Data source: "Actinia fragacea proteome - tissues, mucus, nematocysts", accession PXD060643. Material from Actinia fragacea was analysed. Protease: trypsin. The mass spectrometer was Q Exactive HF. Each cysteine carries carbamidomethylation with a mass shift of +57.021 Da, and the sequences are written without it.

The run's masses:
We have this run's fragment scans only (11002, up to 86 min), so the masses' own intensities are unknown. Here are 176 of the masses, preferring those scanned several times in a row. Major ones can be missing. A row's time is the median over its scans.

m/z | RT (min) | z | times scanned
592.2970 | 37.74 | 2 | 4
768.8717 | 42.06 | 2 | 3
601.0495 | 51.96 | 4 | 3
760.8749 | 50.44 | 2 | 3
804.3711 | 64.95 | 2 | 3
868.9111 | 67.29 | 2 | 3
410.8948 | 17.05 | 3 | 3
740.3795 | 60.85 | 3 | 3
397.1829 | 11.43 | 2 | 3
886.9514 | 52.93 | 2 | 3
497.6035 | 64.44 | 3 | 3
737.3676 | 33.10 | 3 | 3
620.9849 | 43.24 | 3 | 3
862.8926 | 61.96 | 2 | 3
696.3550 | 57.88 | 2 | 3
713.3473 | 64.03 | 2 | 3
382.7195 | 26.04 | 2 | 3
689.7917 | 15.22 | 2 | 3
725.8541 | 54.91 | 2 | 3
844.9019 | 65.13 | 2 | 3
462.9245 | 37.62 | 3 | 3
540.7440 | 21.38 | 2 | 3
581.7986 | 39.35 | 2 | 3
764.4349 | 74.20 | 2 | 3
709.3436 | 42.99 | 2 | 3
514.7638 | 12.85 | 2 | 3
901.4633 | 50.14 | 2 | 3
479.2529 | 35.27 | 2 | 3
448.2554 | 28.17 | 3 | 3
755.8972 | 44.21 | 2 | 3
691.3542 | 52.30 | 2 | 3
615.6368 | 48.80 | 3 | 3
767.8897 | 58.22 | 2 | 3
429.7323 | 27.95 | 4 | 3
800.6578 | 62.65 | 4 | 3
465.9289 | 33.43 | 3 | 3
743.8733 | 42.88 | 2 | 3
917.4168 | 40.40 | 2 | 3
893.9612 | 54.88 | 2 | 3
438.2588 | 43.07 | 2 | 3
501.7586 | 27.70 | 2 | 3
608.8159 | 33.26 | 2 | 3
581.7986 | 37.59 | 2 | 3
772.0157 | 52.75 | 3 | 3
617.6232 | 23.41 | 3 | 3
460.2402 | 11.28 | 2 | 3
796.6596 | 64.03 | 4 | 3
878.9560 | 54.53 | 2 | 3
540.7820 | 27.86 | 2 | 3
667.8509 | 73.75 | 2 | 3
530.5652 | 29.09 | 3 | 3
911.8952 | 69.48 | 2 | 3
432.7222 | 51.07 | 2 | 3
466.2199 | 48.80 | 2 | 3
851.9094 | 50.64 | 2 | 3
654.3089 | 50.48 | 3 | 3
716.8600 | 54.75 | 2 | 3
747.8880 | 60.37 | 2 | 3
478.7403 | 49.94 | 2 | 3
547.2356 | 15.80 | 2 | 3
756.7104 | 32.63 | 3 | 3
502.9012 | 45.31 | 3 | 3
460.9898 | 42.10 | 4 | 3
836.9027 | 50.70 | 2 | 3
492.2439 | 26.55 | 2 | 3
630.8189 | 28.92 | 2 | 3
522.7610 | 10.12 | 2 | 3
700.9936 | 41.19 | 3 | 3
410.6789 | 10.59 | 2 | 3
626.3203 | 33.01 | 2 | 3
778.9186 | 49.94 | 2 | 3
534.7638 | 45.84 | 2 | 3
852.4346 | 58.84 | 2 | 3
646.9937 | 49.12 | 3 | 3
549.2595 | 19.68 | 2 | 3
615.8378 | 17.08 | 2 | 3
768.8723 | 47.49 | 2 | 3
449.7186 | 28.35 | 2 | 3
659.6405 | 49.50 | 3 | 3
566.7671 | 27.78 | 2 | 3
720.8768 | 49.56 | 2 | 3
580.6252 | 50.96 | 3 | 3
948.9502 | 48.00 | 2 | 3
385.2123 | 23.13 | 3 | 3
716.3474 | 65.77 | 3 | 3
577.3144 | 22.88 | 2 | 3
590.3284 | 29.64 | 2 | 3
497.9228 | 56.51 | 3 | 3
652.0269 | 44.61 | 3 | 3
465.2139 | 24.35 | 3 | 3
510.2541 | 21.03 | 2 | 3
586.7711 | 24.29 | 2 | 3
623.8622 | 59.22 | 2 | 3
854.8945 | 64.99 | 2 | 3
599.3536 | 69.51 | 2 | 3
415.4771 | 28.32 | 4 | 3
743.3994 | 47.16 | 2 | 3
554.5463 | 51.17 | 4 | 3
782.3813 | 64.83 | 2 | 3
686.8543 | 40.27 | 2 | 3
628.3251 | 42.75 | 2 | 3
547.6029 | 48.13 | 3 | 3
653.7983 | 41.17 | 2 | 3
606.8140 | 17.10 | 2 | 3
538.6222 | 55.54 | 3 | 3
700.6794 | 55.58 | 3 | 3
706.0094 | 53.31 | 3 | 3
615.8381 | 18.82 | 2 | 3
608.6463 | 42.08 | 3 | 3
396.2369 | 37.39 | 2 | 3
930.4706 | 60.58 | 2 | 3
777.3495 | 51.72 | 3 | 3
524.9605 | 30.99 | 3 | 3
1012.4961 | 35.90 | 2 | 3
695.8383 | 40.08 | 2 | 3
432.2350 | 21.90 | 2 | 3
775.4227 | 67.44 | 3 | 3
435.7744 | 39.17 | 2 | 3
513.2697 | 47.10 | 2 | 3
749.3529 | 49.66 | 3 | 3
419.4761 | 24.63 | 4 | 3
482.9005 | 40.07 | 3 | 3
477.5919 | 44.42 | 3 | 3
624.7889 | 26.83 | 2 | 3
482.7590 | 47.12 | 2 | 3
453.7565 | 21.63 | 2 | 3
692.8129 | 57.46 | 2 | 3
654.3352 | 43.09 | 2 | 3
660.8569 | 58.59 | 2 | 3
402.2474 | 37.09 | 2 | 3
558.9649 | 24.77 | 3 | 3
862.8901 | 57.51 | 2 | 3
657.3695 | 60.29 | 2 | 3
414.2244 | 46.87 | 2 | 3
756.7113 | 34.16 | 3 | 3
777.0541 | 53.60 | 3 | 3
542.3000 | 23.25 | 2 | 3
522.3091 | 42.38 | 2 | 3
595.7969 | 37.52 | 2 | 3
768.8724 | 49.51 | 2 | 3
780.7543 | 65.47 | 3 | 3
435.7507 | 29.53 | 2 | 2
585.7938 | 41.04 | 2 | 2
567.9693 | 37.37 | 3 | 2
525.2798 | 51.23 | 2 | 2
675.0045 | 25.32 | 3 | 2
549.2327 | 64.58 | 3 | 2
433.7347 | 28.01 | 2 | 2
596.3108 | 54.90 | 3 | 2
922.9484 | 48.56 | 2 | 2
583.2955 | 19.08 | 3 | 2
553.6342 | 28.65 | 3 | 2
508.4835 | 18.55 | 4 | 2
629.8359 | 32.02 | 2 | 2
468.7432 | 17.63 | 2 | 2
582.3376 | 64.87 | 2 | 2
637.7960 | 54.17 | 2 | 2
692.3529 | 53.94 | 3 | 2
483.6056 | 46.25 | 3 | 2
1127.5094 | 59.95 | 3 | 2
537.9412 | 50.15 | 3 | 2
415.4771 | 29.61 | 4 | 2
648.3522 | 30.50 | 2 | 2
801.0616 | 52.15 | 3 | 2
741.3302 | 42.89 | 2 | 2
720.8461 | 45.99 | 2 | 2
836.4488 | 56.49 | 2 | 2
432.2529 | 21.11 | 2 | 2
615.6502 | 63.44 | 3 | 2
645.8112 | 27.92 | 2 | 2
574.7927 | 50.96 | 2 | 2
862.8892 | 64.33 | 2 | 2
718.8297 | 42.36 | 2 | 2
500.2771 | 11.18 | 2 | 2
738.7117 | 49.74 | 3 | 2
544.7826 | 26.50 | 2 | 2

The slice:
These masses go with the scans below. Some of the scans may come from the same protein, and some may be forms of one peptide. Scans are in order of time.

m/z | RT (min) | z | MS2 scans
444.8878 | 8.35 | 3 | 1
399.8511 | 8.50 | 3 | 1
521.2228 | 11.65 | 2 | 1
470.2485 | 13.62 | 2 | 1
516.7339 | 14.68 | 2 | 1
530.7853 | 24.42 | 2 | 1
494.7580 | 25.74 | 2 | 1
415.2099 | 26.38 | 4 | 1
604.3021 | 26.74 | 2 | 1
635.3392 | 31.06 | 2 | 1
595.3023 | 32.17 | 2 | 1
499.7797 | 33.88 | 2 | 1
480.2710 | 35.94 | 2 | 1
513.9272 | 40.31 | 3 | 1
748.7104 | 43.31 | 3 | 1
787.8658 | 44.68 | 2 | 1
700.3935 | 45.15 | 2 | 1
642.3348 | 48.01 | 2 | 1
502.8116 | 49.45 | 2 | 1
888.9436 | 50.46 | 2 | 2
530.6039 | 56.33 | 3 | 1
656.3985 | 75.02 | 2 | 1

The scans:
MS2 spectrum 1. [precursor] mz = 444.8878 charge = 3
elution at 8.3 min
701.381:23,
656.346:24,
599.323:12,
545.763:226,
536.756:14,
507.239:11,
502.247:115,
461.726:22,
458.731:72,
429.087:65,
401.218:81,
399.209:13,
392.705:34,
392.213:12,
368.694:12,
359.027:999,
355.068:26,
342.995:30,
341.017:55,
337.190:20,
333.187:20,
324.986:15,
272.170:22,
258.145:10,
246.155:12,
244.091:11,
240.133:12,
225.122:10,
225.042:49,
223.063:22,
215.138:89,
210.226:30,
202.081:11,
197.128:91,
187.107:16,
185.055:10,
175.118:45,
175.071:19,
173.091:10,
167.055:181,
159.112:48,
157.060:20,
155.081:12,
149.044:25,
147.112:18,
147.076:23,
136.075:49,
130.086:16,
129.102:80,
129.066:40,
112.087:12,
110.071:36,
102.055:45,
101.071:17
Assignment: unidentified

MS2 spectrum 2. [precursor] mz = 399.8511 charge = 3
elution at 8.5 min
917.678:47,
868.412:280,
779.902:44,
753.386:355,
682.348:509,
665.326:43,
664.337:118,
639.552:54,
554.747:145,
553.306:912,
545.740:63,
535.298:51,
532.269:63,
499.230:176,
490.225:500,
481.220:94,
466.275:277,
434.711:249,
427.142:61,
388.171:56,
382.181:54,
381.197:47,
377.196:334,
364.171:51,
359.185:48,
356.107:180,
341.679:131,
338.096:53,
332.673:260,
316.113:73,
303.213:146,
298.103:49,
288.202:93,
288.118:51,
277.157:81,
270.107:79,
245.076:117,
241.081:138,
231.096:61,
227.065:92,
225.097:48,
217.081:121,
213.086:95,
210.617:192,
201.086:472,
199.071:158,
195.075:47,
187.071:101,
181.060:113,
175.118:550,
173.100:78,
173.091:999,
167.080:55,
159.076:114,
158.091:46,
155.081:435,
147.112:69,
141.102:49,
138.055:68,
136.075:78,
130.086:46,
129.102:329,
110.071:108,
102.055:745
Assignment: AEEDAESYKR, probability 0.99
Fragment ions:
102.055	imm(E)
136.075	imm(Y)
158.091	y1-NH3
159.076	int(DA-CO)
173.091	a2
175.118	y1
187.071	int(DA)
199.071	int(ES-H2O)
201.086	b2
217.081	int(ES)
227.065	int(ED-H2O)
245.076	int(ED)
270.107	int(AES-H2O)
277.157	y4++
288.118	int(AES)
298.103	int(EDA-H2O)
303.213	y2
316.113	int(EDA)
332.673	y5-H2O++
341.679	y5++
377.196	y6++
427.142	b4-H2O
434.711	y7++
466.275	y3
490.225	y8-H2O++
499.230	y8++
535.298	y4-H2O
553.306	y4
554.747	y9-H2O++
664.337	y5-H2O
665.326	y5-NH3
682.348	y5
753.386	y6
868.412	y7

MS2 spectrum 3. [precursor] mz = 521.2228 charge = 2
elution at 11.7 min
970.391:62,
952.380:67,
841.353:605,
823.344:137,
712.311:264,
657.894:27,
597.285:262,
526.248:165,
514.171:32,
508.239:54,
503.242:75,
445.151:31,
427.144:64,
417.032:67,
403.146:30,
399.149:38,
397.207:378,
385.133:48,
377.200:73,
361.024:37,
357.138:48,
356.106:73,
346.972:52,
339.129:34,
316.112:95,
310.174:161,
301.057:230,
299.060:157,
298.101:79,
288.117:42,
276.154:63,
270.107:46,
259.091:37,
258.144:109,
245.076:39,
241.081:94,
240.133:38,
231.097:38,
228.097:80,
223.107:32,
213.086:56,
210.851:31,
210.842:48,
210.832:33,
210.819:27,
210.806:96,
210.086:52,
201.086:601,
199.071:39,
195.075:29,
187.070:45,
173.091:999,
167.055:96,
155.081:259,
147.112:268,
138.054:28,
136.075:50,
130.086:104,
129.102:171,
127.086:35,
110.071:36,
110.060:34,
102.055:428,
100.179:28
Relative to scan 2, this peptide measures about 156.10 Da lighter. The peaks in common include scan 2's b2. Moved by the same mass: scan 2's y2 to 147.112 (y1 here), y3 to 310.174 (y2 here), y4 to 397.207 (y3 here), y5 to 526.248 (y4 here), y6 to 597.285 (y5 here).
Assignment: AEEDAESYK, probability 0.99
Fragment ions:
102.055	imm(E)
129.102	y1-H2O
130.086	y1-NH3
136.075	imm(Y)
147.112	y1
173.091	a2
187.070	int(DA)
201.086	b2
231.097	int(EE-CO)
241.081	int(EE-H2O)
245.076	int(ED)
259.091	int(EE)
270.107	int(AES-H2O)
288.117	int(AES)
298.101	int(EDA-H2O)
310.174	y2
316.112	int(EDA)
397.207	y3
403.146	int(DAES)
427.144	b4-H2O
445.151	b4
508.239	y4-H2O
526.248	y4
597.285	y5
712.311	y6
823.344	y7-H2O
841.353	y7
952.380	y8-H2O
970.391	y8

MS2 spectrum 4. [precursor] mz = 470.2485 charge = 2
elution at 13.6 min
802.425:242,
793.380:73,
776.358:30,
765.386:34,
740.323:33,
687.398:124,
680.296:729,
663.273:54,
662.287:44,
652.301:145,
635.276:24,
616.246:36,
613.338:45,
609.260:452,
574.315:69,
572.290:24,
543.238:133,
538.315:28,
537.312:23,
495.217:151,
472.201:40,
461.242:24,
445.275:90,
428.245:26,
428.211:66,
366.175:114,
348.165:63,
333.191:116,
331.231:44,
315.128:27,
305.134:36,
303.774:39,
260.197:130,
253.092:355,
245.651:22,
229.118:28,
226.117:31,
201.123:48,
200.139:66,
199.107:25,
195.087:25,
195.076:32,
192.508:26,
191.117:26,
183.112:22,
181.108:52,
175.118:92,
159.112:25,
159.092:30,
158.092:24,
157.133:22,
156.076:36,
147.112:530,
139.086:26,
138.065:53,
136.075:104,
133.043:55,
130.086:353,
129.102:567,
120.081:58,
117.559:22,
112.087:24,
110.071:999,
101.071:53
Assignment: HDIENAIK, probability 0.99
Fragment ions:
110.071	imm(H)
129.102	y1-H2O
130.086	y1-NH3
147.112	y1
201.123	int(DI-CO)
229.118	int(DI)
253.092	b2
260.197	y2
305.134	b5++
315.128	int(ENA)
331.231	y3
348.165	b3-H2O
366.175	b3
428.211	int(IENA)
428.245	y4-NH3
445.275	y4
461.242	parent-H2O++
472.201	int(DIEN)
495.217	b4
574.315	y5
609.260	b5
652.301	a6
662.287	b6-H2O
663.273	b6-NH3
680.296	b6
687.398	y6
765.386	a7
776.358	b7-NH3
793.380	b7
802.425	y7

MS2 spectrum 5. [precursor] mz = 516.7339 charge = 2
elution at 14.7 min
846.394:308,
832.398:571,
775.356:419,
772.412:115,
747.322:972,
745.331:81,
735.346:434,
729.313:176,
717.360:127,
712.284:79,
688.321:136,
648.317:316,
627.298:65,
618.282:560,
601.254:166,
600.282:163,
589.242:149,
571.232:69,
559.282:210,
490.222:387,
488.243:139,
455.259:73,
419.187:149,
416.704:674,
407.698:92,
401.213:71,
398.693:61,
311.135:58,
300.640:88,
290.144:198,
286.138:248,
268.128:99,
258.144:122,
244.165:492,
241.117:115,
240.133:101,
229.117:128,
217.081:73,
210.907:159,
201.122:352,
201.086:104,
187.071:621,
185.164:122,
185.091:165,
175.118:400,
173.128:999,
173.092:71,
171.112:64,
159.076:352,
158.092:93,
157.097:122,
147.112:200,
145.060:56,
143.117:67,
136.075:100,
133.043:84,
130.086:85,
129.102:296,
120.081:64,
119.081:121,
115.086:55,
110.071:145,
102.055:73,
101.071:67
Assignment: DAVEQAEDR, probability 0.99
Fragment ions:
101.071	imm(Q)
102.055	imm(E)
158.092	y1-NH3
159.076	a2
175.118	y1
187.071	b2
258.144	a3
268.128	b3-H2O
286.138	b3
290.144	y2
300.640	y5-H2O++
419.187	y3
490.222	y4
601.254	y5-NH3
618.282	y5
729.313	y6-H2O
747.322	y6
846.394	y7

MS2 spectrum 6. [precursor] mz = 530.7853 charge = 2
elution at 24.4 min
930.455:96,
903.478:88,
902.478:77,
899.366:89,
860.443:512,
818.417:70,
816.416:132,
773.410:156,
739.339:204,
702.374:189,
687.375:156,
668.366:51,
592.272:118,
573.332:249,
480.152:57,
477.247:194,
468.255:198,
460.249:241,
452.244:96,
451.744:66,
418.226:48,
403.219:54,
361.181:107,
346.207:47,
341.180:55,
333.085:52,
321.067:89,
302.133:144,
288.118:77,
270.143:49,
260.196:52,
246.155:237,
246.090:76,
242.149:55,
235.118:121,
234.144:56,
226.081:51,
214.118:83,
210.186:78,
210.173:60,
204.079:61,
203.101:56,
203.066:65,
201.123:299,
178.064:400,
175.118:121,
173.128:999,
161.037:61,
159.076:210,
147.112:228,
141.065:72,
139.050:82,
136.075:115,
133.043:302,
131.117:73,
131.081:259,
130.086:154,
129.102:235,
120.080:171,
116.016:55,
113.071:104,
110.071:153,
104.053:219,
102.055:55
Assignment: SLSAELNQAK, probability 0.99
Fragment ions:
102.055	imm(E)
129.102	y1-H2O
130.086	y1-NH3
147.112	y1
173.128	a2
201.123	b2
270.143	b3-H2O
288.118	int(SAE)
341.180	b4-H2O
346.207	y3
460.249	y4
573.332	y5
702.374	y6
773.410	y7
860.443	y8

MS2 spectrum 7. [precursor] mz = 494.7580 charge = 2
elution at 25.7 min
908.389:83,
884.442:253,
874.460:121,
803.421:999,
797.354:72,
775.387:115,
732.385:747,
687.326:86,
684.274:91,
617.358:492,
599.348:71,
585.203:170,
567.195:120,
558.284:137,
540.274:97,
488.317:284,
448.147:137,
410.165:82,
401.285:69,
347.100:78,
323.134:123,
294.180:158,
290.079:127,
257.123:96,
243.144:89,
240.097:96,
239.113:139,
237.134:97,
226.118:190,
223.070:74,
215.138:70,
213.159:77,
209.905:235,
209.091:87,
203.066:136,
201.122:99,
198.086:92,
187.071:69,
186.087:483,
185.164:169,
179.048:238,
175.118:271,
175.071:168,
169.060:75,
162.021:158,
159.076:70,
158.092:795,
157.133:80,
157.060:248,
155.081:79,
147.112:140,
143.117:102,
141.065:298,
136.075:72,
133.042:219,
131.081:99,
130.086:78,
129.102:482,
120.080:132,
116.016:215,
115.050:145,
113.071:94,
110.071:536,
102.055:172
Assignment: NAADESLLR, probability 0.99
Fragment ions:
102.055	imm(E)
158.092	a2
159.076	int(AD-CO)
169.060	b2-NH3
175.118	y1
186.087	b2
187.071	int(AD)
201.122	int(SL)
239.113	b3-H2O
240.097	b3-NH3
257.123	b3
401.285	y3
488.317	y4
599.348	y5-H2O
617.358	y5
684.274	b7-NH3
732.385	y6
803.421	y7
874.460	y8

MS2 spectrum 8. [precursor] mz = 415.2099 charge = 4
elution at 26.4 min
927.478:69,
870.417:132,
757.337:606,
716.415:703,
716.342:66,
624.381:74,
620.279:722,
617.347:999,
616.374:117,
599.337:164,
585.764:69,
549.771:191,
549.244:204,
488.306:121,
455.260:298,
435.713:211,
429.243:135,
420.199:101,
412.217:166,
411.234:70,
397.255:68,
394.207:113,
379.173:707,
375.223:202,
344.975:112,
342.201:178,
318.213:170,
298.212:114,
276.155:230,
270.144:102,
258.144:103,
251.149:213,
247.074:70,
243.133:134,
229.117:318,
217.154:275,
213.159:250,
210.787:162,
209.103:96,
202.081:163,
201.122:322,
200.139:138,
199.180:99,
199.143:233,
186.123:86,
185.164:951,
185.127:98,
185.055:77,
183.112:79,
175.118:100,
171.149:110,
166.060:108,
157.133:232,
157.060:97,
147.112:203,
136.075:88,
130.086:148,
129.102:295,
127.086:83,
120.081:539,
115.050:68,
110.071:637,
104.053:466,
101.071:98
Assignment: KATQMDIIHAENMR, probability 0.99
Fragment ions:
101.071	imm(Q)
104.053	imm(M)
110.071	imm(H)
175.118	y1
183.112	b2-NH3
200.139	b2
342.201	int(DII)
379.173	y6++
411.234	b4-H2O
412.217	b4-NH3
420.199	y3
429.243	b4
435.713	y7++
549.244	y4
549.771	y9++
620.279	y5
757.337	y6
870.417	y7

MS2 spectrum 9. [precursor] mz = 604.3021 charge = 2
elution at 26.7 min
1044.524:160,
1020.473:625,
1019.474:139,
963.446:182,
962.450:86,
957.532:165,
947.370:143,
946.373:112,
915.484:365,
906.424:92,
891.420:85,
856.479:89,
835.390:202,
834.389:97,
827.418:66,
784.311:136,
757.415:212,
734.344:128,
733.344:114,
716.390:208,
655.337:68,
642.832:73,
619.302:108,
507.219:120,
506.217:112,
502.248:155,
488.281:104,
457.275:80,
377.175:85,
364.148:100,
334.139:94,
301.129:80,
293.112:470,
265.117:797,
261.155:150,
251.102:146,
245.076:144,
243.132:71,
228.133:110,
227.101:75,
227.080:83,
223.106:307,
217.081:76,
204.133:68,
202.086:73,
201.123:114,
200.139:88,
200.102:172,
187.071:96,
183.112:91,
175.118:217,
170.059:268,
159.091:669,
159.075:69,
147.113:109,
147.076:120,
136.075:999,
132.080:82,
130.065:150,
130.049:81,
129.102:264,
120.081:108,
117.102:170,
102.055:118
Assignment: YEAQIDNLNK, probability 0.99
Fragment ions:
102.055	imm(E)
129.102	y1-H2O
136.075	imm(Y)
147.113	y1
261.155	y2
265.117	a2
293.112	b2
364.148	b3
488.281	y4
716.390	y6
827.418	y7-NH3
915.484	y8
1044.524	y9

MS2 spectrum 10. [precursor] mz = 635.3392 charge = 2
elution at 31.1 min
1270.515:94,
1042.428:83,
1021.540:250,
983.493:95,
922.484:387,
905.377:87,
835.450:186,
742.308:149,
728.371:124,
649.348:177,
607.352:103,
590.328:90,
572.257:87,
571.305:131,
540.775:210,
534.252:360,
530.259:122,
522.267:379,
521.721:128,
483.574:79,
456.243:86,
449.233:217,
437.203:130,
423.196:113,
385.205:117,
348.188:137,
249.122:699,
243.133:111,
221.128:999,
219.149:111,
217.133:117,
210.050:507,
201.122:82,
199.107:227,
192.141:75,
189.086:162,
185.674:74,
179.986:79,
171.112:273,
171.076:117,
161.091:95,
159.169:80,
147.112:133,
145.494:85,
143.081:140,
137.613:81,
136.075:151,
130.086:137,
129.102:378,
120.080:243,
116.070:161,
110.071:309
Assignment: TFVSSVTVTSNK, probability 0.99
Fragment ions:
120.080	imm(F)
129.102	y1-H2O
130.086	y1-NH3
147.112	y1
221.128	a2
249.122	b2
348.188	b3
449.233	y4
649.348	y6
835.450	y8
922.484	b9
1021.540	y10

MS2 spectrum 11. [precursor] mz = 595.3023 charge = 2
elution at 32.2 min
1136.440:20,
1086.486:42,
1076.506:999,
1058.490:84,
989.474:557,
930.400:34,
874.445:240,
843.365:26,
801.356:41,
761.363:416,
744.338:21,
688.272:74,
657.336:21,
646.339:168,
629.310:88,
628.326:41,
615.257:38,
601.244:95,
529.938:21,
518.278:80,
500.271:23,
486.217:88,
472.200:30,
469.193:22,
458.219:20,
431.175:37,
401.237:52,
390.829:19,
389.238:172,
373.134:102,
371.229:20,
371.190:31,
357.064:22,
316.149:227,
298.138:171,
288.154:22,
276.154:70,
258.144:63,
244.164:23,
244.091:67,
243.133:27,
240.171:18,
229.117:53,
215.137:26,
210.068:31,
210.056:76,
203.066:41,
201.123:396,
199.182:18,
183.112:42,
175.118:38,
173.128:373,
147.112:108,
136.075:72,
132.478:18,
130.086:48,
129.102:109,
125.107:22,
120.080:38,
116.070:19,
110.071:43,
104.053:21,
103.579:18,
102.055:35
Assignment: ISDIDQELEK, probability 0.99
Fragment ions:
102.055	imm(E)
129.102	y1-H2O
130.086	y1-NH3
147.112	y1
173.128	a2
183.112	b2-H2O
201.123	b2
203.066	int(SD)
215.137	int(EL-CO)
229.117	int(DI)
243.133	int(EL)
244.091	int(DQ)
258.144	y2-H2O
276.154	y2
288.154	a3
298.138	b3-H2O
316.149	b3
371.190	int(QEL)
371.229	y3-H2O
373.134	int(DQE)
389.238	y3
431.175	int(SDID)
472.200	int(DIDQ)
486.217	int(IDQE)
500.271	y4-H2O
518.278	y4
628.326	y5-H2O
629.310	y5-NH3
646.339	y5
744.338	y6-NH3
761.363	y6
801.356	b7
874.445	y7
989.474	y8
1058.490	y9-H2O
1076.506	y9

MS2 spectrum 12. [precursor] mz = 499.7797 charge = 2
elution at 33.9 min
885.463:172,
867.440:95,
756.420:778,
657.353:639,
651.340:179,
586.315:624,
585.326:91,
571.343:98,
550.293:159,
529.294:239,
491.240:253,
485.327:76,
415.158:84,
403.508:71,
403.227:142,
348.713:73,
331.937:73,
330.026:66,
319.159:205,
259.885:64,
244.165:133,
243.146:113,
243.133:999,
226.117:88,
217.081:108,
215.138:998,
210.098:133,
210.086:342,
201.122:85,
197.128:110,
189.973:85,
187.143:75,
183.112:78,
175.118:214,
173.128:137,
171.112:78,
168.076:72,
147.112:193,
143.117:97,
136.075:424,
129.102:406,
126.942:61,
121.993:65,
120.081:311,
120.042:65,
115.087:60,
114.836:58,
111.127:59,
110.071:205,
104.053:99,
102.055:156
Assignment: no reliable match

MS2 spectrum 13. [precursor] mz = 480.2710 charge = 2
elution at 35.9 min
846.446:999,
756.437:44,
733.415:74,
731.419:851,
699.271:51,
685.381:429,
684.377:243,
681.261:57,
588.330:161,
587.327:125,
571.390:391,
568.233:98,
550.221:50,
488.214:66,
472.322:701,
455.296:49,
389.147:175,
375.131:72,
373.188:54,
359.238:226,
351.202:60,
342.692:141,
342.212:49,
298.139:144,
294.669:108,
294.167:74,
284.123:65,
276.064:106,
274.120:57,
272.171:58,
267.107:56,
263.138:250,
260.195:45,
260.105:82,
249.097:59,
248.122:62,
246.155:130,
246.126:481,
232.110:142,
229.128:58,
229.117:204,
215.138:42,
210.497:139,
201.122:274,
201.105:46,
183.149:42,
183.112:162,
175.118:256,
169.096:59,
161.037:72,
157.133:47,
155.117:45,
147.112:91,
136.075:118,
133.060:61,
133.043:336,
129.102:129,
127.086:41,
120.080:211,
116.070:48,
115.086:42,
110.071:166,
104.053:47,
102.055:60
Assignment: IDCVLIAR, probability 0.99
Fragment ions:
133.043	imm(C(cam))
175.118	y1
201.122	a2
229.117	b2
229.128	y2-NH3
232.110	int(CV-CO)
246.155	y2
260.105	int(CV)
276.064	int(DC)
342.212	y3-NH3
359.238	y3
373.188	int(CVL)
375.131	int(DCV)
389.147	b3
455.296	y4-NH3
472.322	y4
488.214	b4
571.390	y5
731.419	y6
846.446	y7

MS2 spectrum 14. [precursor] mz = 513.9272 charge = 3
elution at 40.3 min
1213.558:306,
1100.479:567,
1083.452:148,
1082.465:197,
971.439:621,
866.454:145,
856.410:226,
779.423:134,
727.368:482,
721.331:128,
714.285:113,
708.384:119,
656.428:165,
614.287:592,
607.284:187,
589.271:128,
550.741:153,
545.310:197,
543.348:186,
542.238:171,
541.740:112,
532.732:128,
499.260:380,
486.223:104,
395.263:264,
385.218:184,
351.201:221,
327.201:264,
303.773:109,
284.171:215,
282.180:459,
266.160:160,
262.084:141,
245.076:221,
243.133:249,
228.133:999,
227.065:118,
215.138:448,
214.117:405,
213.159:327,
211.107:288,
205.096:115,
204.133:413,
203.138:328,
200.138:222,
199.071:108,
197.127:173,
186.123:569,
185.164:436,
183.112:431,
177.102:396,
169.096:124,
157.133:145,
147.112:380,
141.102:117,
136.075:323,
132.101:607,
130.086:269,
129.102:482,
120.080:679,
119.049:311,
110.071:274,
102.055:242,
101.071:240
Assignment: LNVLEDELDNTHK, probability 0.99
Fragment ions:
102.055	imm(E)
110.071	imm(H)
129.102	y1-H2O
130.086	y1-NH3
147.112	y1
185.164	int(VL-CO)
186.123	int(NV-CO)
200.138	a2
211.107	b2-NH3
213.159	int(VL)
214.117	int(NV)
215.138	int(LE-CO)
227.065	int(ED-H2O)
228.133	b2
243.133	int(LE)
245.076	int(ED)
266.160	y2-H2O
284.171	y2
327.201	b3
385.218	y3
486.223	y8++
499.260	y4
541.740	y9-H2O++
550.741	y9++
607.284	y10++
614.287	y5
727.368	y6
856.410	y7
971.439	y8
1082.465	y9-H2O
1083.452	y9-NH3
1100.479	y9
1213.558	y10

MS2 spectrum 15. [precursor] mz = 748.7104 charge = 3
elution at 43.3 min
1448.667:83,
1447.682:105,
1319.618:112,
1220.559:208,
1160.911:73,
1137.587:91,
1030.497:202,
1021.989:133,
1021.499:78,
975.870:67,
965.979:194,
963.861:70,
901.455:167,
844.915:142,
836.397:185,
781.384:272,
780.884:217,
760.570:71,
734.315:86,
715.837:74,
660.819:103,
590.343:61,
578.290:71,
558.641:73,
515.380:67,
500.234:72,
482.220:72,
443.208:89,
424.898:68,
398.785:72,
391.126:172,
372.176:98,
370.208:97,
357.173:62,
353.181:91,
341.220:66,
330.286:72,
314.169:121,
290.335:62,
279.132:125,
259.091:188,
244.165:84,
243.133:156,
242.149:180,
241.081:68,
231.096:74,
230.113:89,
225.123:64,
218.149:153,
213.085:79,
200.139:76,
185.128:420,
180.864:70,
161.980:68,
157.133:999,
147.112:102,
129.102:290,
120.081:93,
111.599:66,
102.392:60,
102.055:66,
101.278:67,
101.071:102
Assignment: ALEELQLQVTQKEEEEEAK, probability 0.99
Fragment ions:
101.071	imm(Q)
102.055	imm(E)
129.102	y1-H2O
147.112	y1
157.133	a2
185.128	b2
200.139	y2-H2O
218.149	y2
225.123	int(LE-H2O)
230.113	int(TQ)
231.096	int(EE-CO)
241.081	int(EE-H2O)
242.149	int(LQ)
243.133	int(LE)
259.091	int(EE)
314.169	b3
370.208	int(QLQ)
372.176	int(LEE)
443.208	b4
500.234	int(EELQ)
715.837	y12-NH3++
734.315	y6
780.884	y13++
781.384	y13++ isotope
836.397	y14-NH3++
844.915	y14++
901.455	y15++
965.979	y16++
1021.499	y17-H2O++
1021.989	y17-NH3++
1030.497	y17++
1220.559	y10
1319.618	y11
1447.682	y12

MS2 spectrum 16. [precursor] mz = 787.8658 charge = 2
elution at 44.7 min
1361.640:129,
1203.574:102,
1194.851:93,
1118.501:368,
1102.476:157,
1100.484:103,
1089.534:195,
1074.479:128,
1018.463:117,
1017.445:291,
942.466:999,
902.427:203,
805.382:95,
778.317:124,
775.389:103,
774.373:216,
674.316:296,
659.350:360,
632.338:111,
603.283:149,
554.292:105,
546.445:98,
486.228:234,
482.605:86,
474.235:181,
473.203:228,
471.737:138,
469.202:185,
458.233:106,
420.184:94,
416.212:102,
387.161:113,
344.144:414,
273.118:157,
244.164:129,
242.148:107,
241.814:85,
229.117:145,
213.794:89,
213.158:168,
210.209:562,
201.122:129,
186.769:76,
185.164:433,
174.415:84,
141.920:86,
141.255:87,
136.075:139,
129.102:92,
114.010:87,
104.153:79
Assignment: IDDLTDDLAEANNR, probability 0.99
Fragment ions:
201.122	a2
229.117	b2
344.144	b3
474.235	y4
603.283	y5
674.316	y6
902.427	y8
1017.445	y9
1100.484	y10-H2O
1118.501	y10

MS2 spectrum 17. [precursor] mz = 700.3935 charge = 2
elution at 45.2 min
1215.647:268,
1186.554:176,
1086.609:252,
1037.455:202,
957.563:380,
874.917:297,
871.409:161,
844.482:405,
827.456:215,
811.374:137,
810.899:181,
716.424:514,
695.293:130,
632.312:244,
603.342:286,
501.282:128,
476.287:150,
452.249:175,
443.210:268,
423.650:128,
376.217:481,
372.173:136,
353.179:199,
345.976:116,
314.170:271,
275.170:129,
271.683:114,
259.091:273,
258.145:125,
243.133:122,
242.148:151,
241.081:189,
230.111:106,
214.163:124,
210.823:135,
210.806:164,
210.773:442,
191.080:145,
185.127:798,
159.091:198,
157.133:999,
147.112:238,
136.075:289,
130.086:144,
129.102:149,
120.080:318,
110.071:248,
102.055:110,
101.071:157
Against scan 15, this peptide measures about 844.34 Da lighter. Recurring here: scan 15's b2, b3, b4 and y1. Moved by the same mass: scan 15's y10 to 376.217 (y3 here), y12 to 603.342 (y5 here).
Assignment: ALEELQLQVTQK, probability 0.99
Fragment ions:
101.071	imm(Q)
102.055	imm(E)
129.102	y1-H2O
130.086	y1-NH3
147.112	y1
157.133	a2
185.127	b2
230.111	int(TQ)
241.081	int(EE-H2O)
242.148	int(LQ)
243.133	int(LE)
258.145	y2-NH3
259.091	int(EE)
275.170	y2
314.170	b3
372.173	int(LEE)
376.217	y3
443.210	b4
603.342	y5
716.424	y6
827.456	y7-NH3
844.482	y7
957.563	y8
1086.609	y9
1215.647	y10

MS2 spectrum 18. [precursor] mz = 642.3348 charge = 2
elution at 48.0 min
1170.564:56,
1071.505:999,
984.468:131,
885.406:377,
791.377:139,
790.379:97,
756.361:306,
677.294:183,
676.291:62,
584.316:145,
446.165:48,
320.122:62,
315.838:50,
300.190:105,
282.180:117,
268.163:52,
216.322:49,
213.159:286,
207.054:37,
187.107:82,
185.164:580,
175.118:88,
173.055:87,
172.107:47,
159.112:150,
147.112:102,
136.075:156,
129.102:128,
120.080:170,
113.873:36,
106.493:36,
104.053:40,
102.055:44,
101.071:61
Assignment: IVSVEGDYFVR, probability 0.99
Fragment ions:
102.055	imm(E)
120.080	imm(F)
136.075	imm(Y)
159.112	int(VS-CO)
173.055	int(GD)
175.118	y1
185.164	a2
187.107	int(VS)
213.159	b2
282.180	b3-H2O
300.190	b3
584.316	y4
756.361	y6
885.406	y7
984.468	y8
1071.505	y9
1170.564	y10

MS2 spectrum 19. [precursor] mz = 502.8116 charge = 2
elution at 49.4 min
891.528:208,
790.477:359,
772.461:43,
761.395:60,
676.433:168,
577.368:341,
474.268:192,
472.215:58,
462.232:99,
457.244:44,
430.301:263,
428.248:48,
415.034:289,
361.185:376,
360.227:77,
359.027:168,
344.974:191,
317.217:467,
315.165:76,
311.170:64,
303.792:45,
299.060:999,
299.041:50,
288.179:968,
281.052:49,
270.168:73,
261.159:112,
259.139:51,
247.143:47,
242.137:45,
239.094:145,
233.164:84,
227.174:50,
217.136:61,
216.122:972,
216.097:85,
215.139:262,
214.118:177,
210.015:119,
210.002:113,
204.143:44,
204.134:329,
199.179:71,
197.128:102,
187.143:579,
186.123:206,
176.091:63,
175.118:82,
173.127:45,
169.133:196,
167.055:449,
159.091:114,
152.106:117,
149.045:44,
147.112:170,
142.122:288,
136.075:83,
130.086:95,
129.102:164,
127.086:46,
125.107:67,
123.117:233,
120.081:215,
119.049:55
Assignment: LTNVFIIGK, probability 0.99
Fragment ions:
120.081	imm(F)
129.102	y1-H2O
130.086	y1-NH3
147.112	y1
186.123	y2-H2O
187.143	a2
197.128	b2-H2O
204.134	y2
215.139	b2
311.170	b3-H2O
315.165	int(TNV)
317.217	y3
360.227	int(VFI)
361.185	int(NVF)
428.248	b4
430.301	y4
462.232	int(TNVF)
474.268	int(NVFI)
577.368	y5
676.433	y6
790.477	y7
891.528	y8

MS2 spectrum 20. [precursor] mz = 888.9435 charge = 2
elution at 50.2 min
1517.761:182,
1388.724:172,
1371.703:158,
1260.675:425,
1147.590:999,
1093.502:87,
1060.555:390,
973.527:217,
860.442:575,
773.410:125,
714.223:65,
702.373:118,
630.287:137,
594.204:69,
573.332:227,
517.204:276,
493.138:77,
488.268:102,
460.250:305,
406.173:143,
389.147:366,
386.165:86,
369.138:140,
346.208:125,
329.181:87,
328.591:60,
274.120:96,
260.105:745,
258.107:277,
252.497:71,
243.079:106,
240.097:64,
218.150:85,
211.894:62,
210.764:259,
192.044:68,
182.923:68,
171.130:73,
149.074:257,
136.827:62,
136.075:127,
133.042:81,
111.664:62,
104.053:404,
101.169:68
Compared with scan 6, the neutral mass is about 716.32 Da heavier. Shared peaks include that scan's y3, y4, y5, y6, y7 and y8.
Assignment: MQEQLSSLSAELNQAK, probability 0.99
Fragment ions:
104.053	imm(M)
218.150	y2
240.097	int(QE-H2O)
243.079	b2-NH3
258.107	int(QE)
260.105	b2
329.181	y3-NH3
346.208	y3
386.165	int(QEQ)
389.147	b3
460.250	y4
517.204	b4
573.332	y5
630.287	b5
702.373	y6
773.410	y7
860.442	y8
973.527	y9
1060.555	y10
1147.590	y11
1260.675	y12
1371.703	y13-NH3
1388.724	y13
1517.761	y14

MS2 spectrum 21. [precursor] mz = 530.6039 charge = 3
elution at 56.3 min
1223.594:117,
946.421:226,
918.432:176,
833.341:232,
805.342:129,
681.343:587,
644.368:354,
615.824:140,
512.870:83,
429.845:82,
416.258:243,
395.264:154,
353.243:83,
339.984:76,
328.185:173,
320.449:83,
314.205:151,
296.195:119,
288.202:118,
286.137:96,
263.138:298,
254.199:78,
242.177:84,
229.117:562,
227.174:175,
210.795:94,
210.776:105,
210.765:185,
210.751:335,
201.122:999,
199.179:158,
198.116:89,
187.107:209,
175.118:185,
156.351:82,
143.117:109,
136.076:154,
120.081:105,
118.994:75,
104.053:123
Assignment: DLMDRDSIIDQLR, probability 0.99
Fragment ions:
104.053	imm(M)
175.118	y1
199.179	int(II-CO)
201.122	a2
227.174	int(II)
229.117	b2
288.202	y2
296.195	int(SII-H2O)
314.205	int(SII)
416.258	y3
615.824	y10++
644.368	y5
681.343	y11++
805.342	a7
833.341	b7
918.432	a8
946.421	b8

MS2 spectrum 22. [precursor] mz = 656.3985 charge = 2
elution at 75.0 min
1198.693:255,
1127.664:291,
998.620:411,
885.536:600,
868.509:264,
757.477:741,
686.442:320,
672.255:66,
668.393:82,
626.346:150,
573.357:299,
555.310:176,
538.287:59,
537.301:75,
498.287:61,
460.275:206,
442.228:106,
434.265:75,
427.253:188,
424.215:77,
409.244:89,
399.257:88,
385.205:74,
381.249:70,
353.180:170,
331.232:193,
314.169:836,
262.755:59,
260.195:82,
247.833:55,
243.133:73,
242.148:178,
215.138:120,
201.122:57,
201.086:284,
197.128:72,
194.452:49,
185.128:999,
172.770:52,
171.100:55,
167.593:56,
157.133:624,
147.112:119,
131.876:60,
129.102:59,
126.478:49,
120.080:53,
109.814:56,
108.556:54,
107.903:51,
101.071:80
Assignment: IAELQALIEALK, probability 0.99
Fragment ions:
101.071	imm(Q)
129.102	y1-H2O
147.112	y1
157.133	a2
185.128	b2
201.086	int(AE)
215.138	int(EL-CO)
242.148	int(LQ)
243.133	int(EL)
260.195	y2
314.169	b3
331.232	y3
399.257	a4
409.244	b4-H2O
427.253	b4
434.265	y8-H2O++
442.228	int(AELQ)
460.275	y4
537.301	b5-H2O
538.287	b5-NH3
555.310	b5
573.357	y5
626.346	b6
686.442	y6
757.477	y7
868.509	y8-NH3
885.536	y8
998.620	y9
1127.664	y10
1198.693	y11

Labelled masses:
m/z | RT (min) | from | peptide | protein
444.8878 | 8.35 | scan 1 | unlabelled | -
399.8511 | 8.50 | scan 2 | AEEDAESYKR | Tropomyosin-2-like (A0A6P8H2K8)
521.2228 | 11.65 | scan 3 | AEEDAESYK | Tropomyosin-2-like (A0A6P8H2K8)
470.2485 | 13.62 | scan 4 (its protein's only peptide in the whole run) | HDIENAIK | Protein disulfide-isomerase (A0A6P8I7L6) (rests on one peptide)
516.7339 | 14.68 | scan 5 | DAVEQAEDR | Tropomyosin-2-like (A0A6P8H2K8)
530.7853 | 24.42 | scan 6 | SLSAELNQAK | Radixin-like (A0A6P8INA7)
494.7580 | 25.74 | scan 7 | NAADESLLR | Radixin-like (A0A6P8INA7)
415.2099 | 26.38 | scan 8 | KATQMDIIHAENMR | Radixin-like (A0A6P8INA7)
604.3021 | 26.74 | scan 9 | YEAQIDNLNK | Major antigen-like (A0A6P8IMP2)
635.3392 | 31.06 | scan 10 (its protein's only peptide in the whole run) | TFVSSVTVTSNK | Uncharacterized protein LOC116303040 (A0A6P8INE8) (rests on one peptide)
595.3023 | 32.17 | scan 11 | ISDIDQELEK | Tropomyosin-2-like (A0A6P8H2K8)
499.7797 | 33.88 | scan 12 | unlabelled | -
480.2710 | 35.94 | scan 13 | IDCVLIAR | S-methyl-5'-thioadenosine phosphorylase (A0A6P8I522)
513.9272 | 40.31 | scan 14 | LNVLEDELDNTHK | Major antigen-like (A0A6P8IMP2)
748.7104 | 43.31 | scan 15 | ALEELQLQVTQKEEEEEAK | Radixin-like (A0A6P8INA7)
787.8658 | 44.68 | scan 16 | IDDLTDDLAEANNR | Major antigen-like (A0A6P8IMP2)
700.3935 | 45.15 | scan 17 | ALEELQLQVTQK | Radixin-like (A0A6P8INA7)
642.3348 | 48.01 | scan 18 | IVSVEGDYFVR | Uncharacterized protein LOC116296661 (A0A6P8I7A6)
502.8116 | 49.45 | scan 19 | LTNVFIIGK | 40S ribosomal protein S4 (A0A6P8HDA6)
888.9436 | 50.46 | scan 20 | MQEQLSSLSAELNQAK | Radixin-like (A0A6P8INA7)
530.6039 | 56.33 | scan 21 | DLMDRDSIIDQLR | Major antigen-like (A0A6P8IMP2)
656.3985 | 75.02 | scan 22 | IAELQALIEALK | Major antigen-like (A0A6P8IMP2)

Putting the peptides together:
- Scans 2, 3, 5 and 11: 4 peptides of Tropomyosin-2-like (LOC116287308, A0A6P8H2K8, Actinia tenebrosa). These scans cover residues 18-26, 44-53 and 153-162 of its 248 residues.
- Scans 6, 7, 8, 15, 17 and 20: 6 peptides of Radixin-like (LOC116303169, A0A6P8INA7, Actinia tenebrosa). These scans cover residues 454-472, 479-487, 502-517 and 521-534 of its 561 residues.
- Scans 9, 14, 16, 21 and 22: 5 peptides of Major antigen-like (LOC116302483, A0A6P8IMP2, Actinia tenebrosa). These scans cover residues 252-261, 686-698, 1855-1866, 1868-1880 and 2176-2189 of its 3012 residues.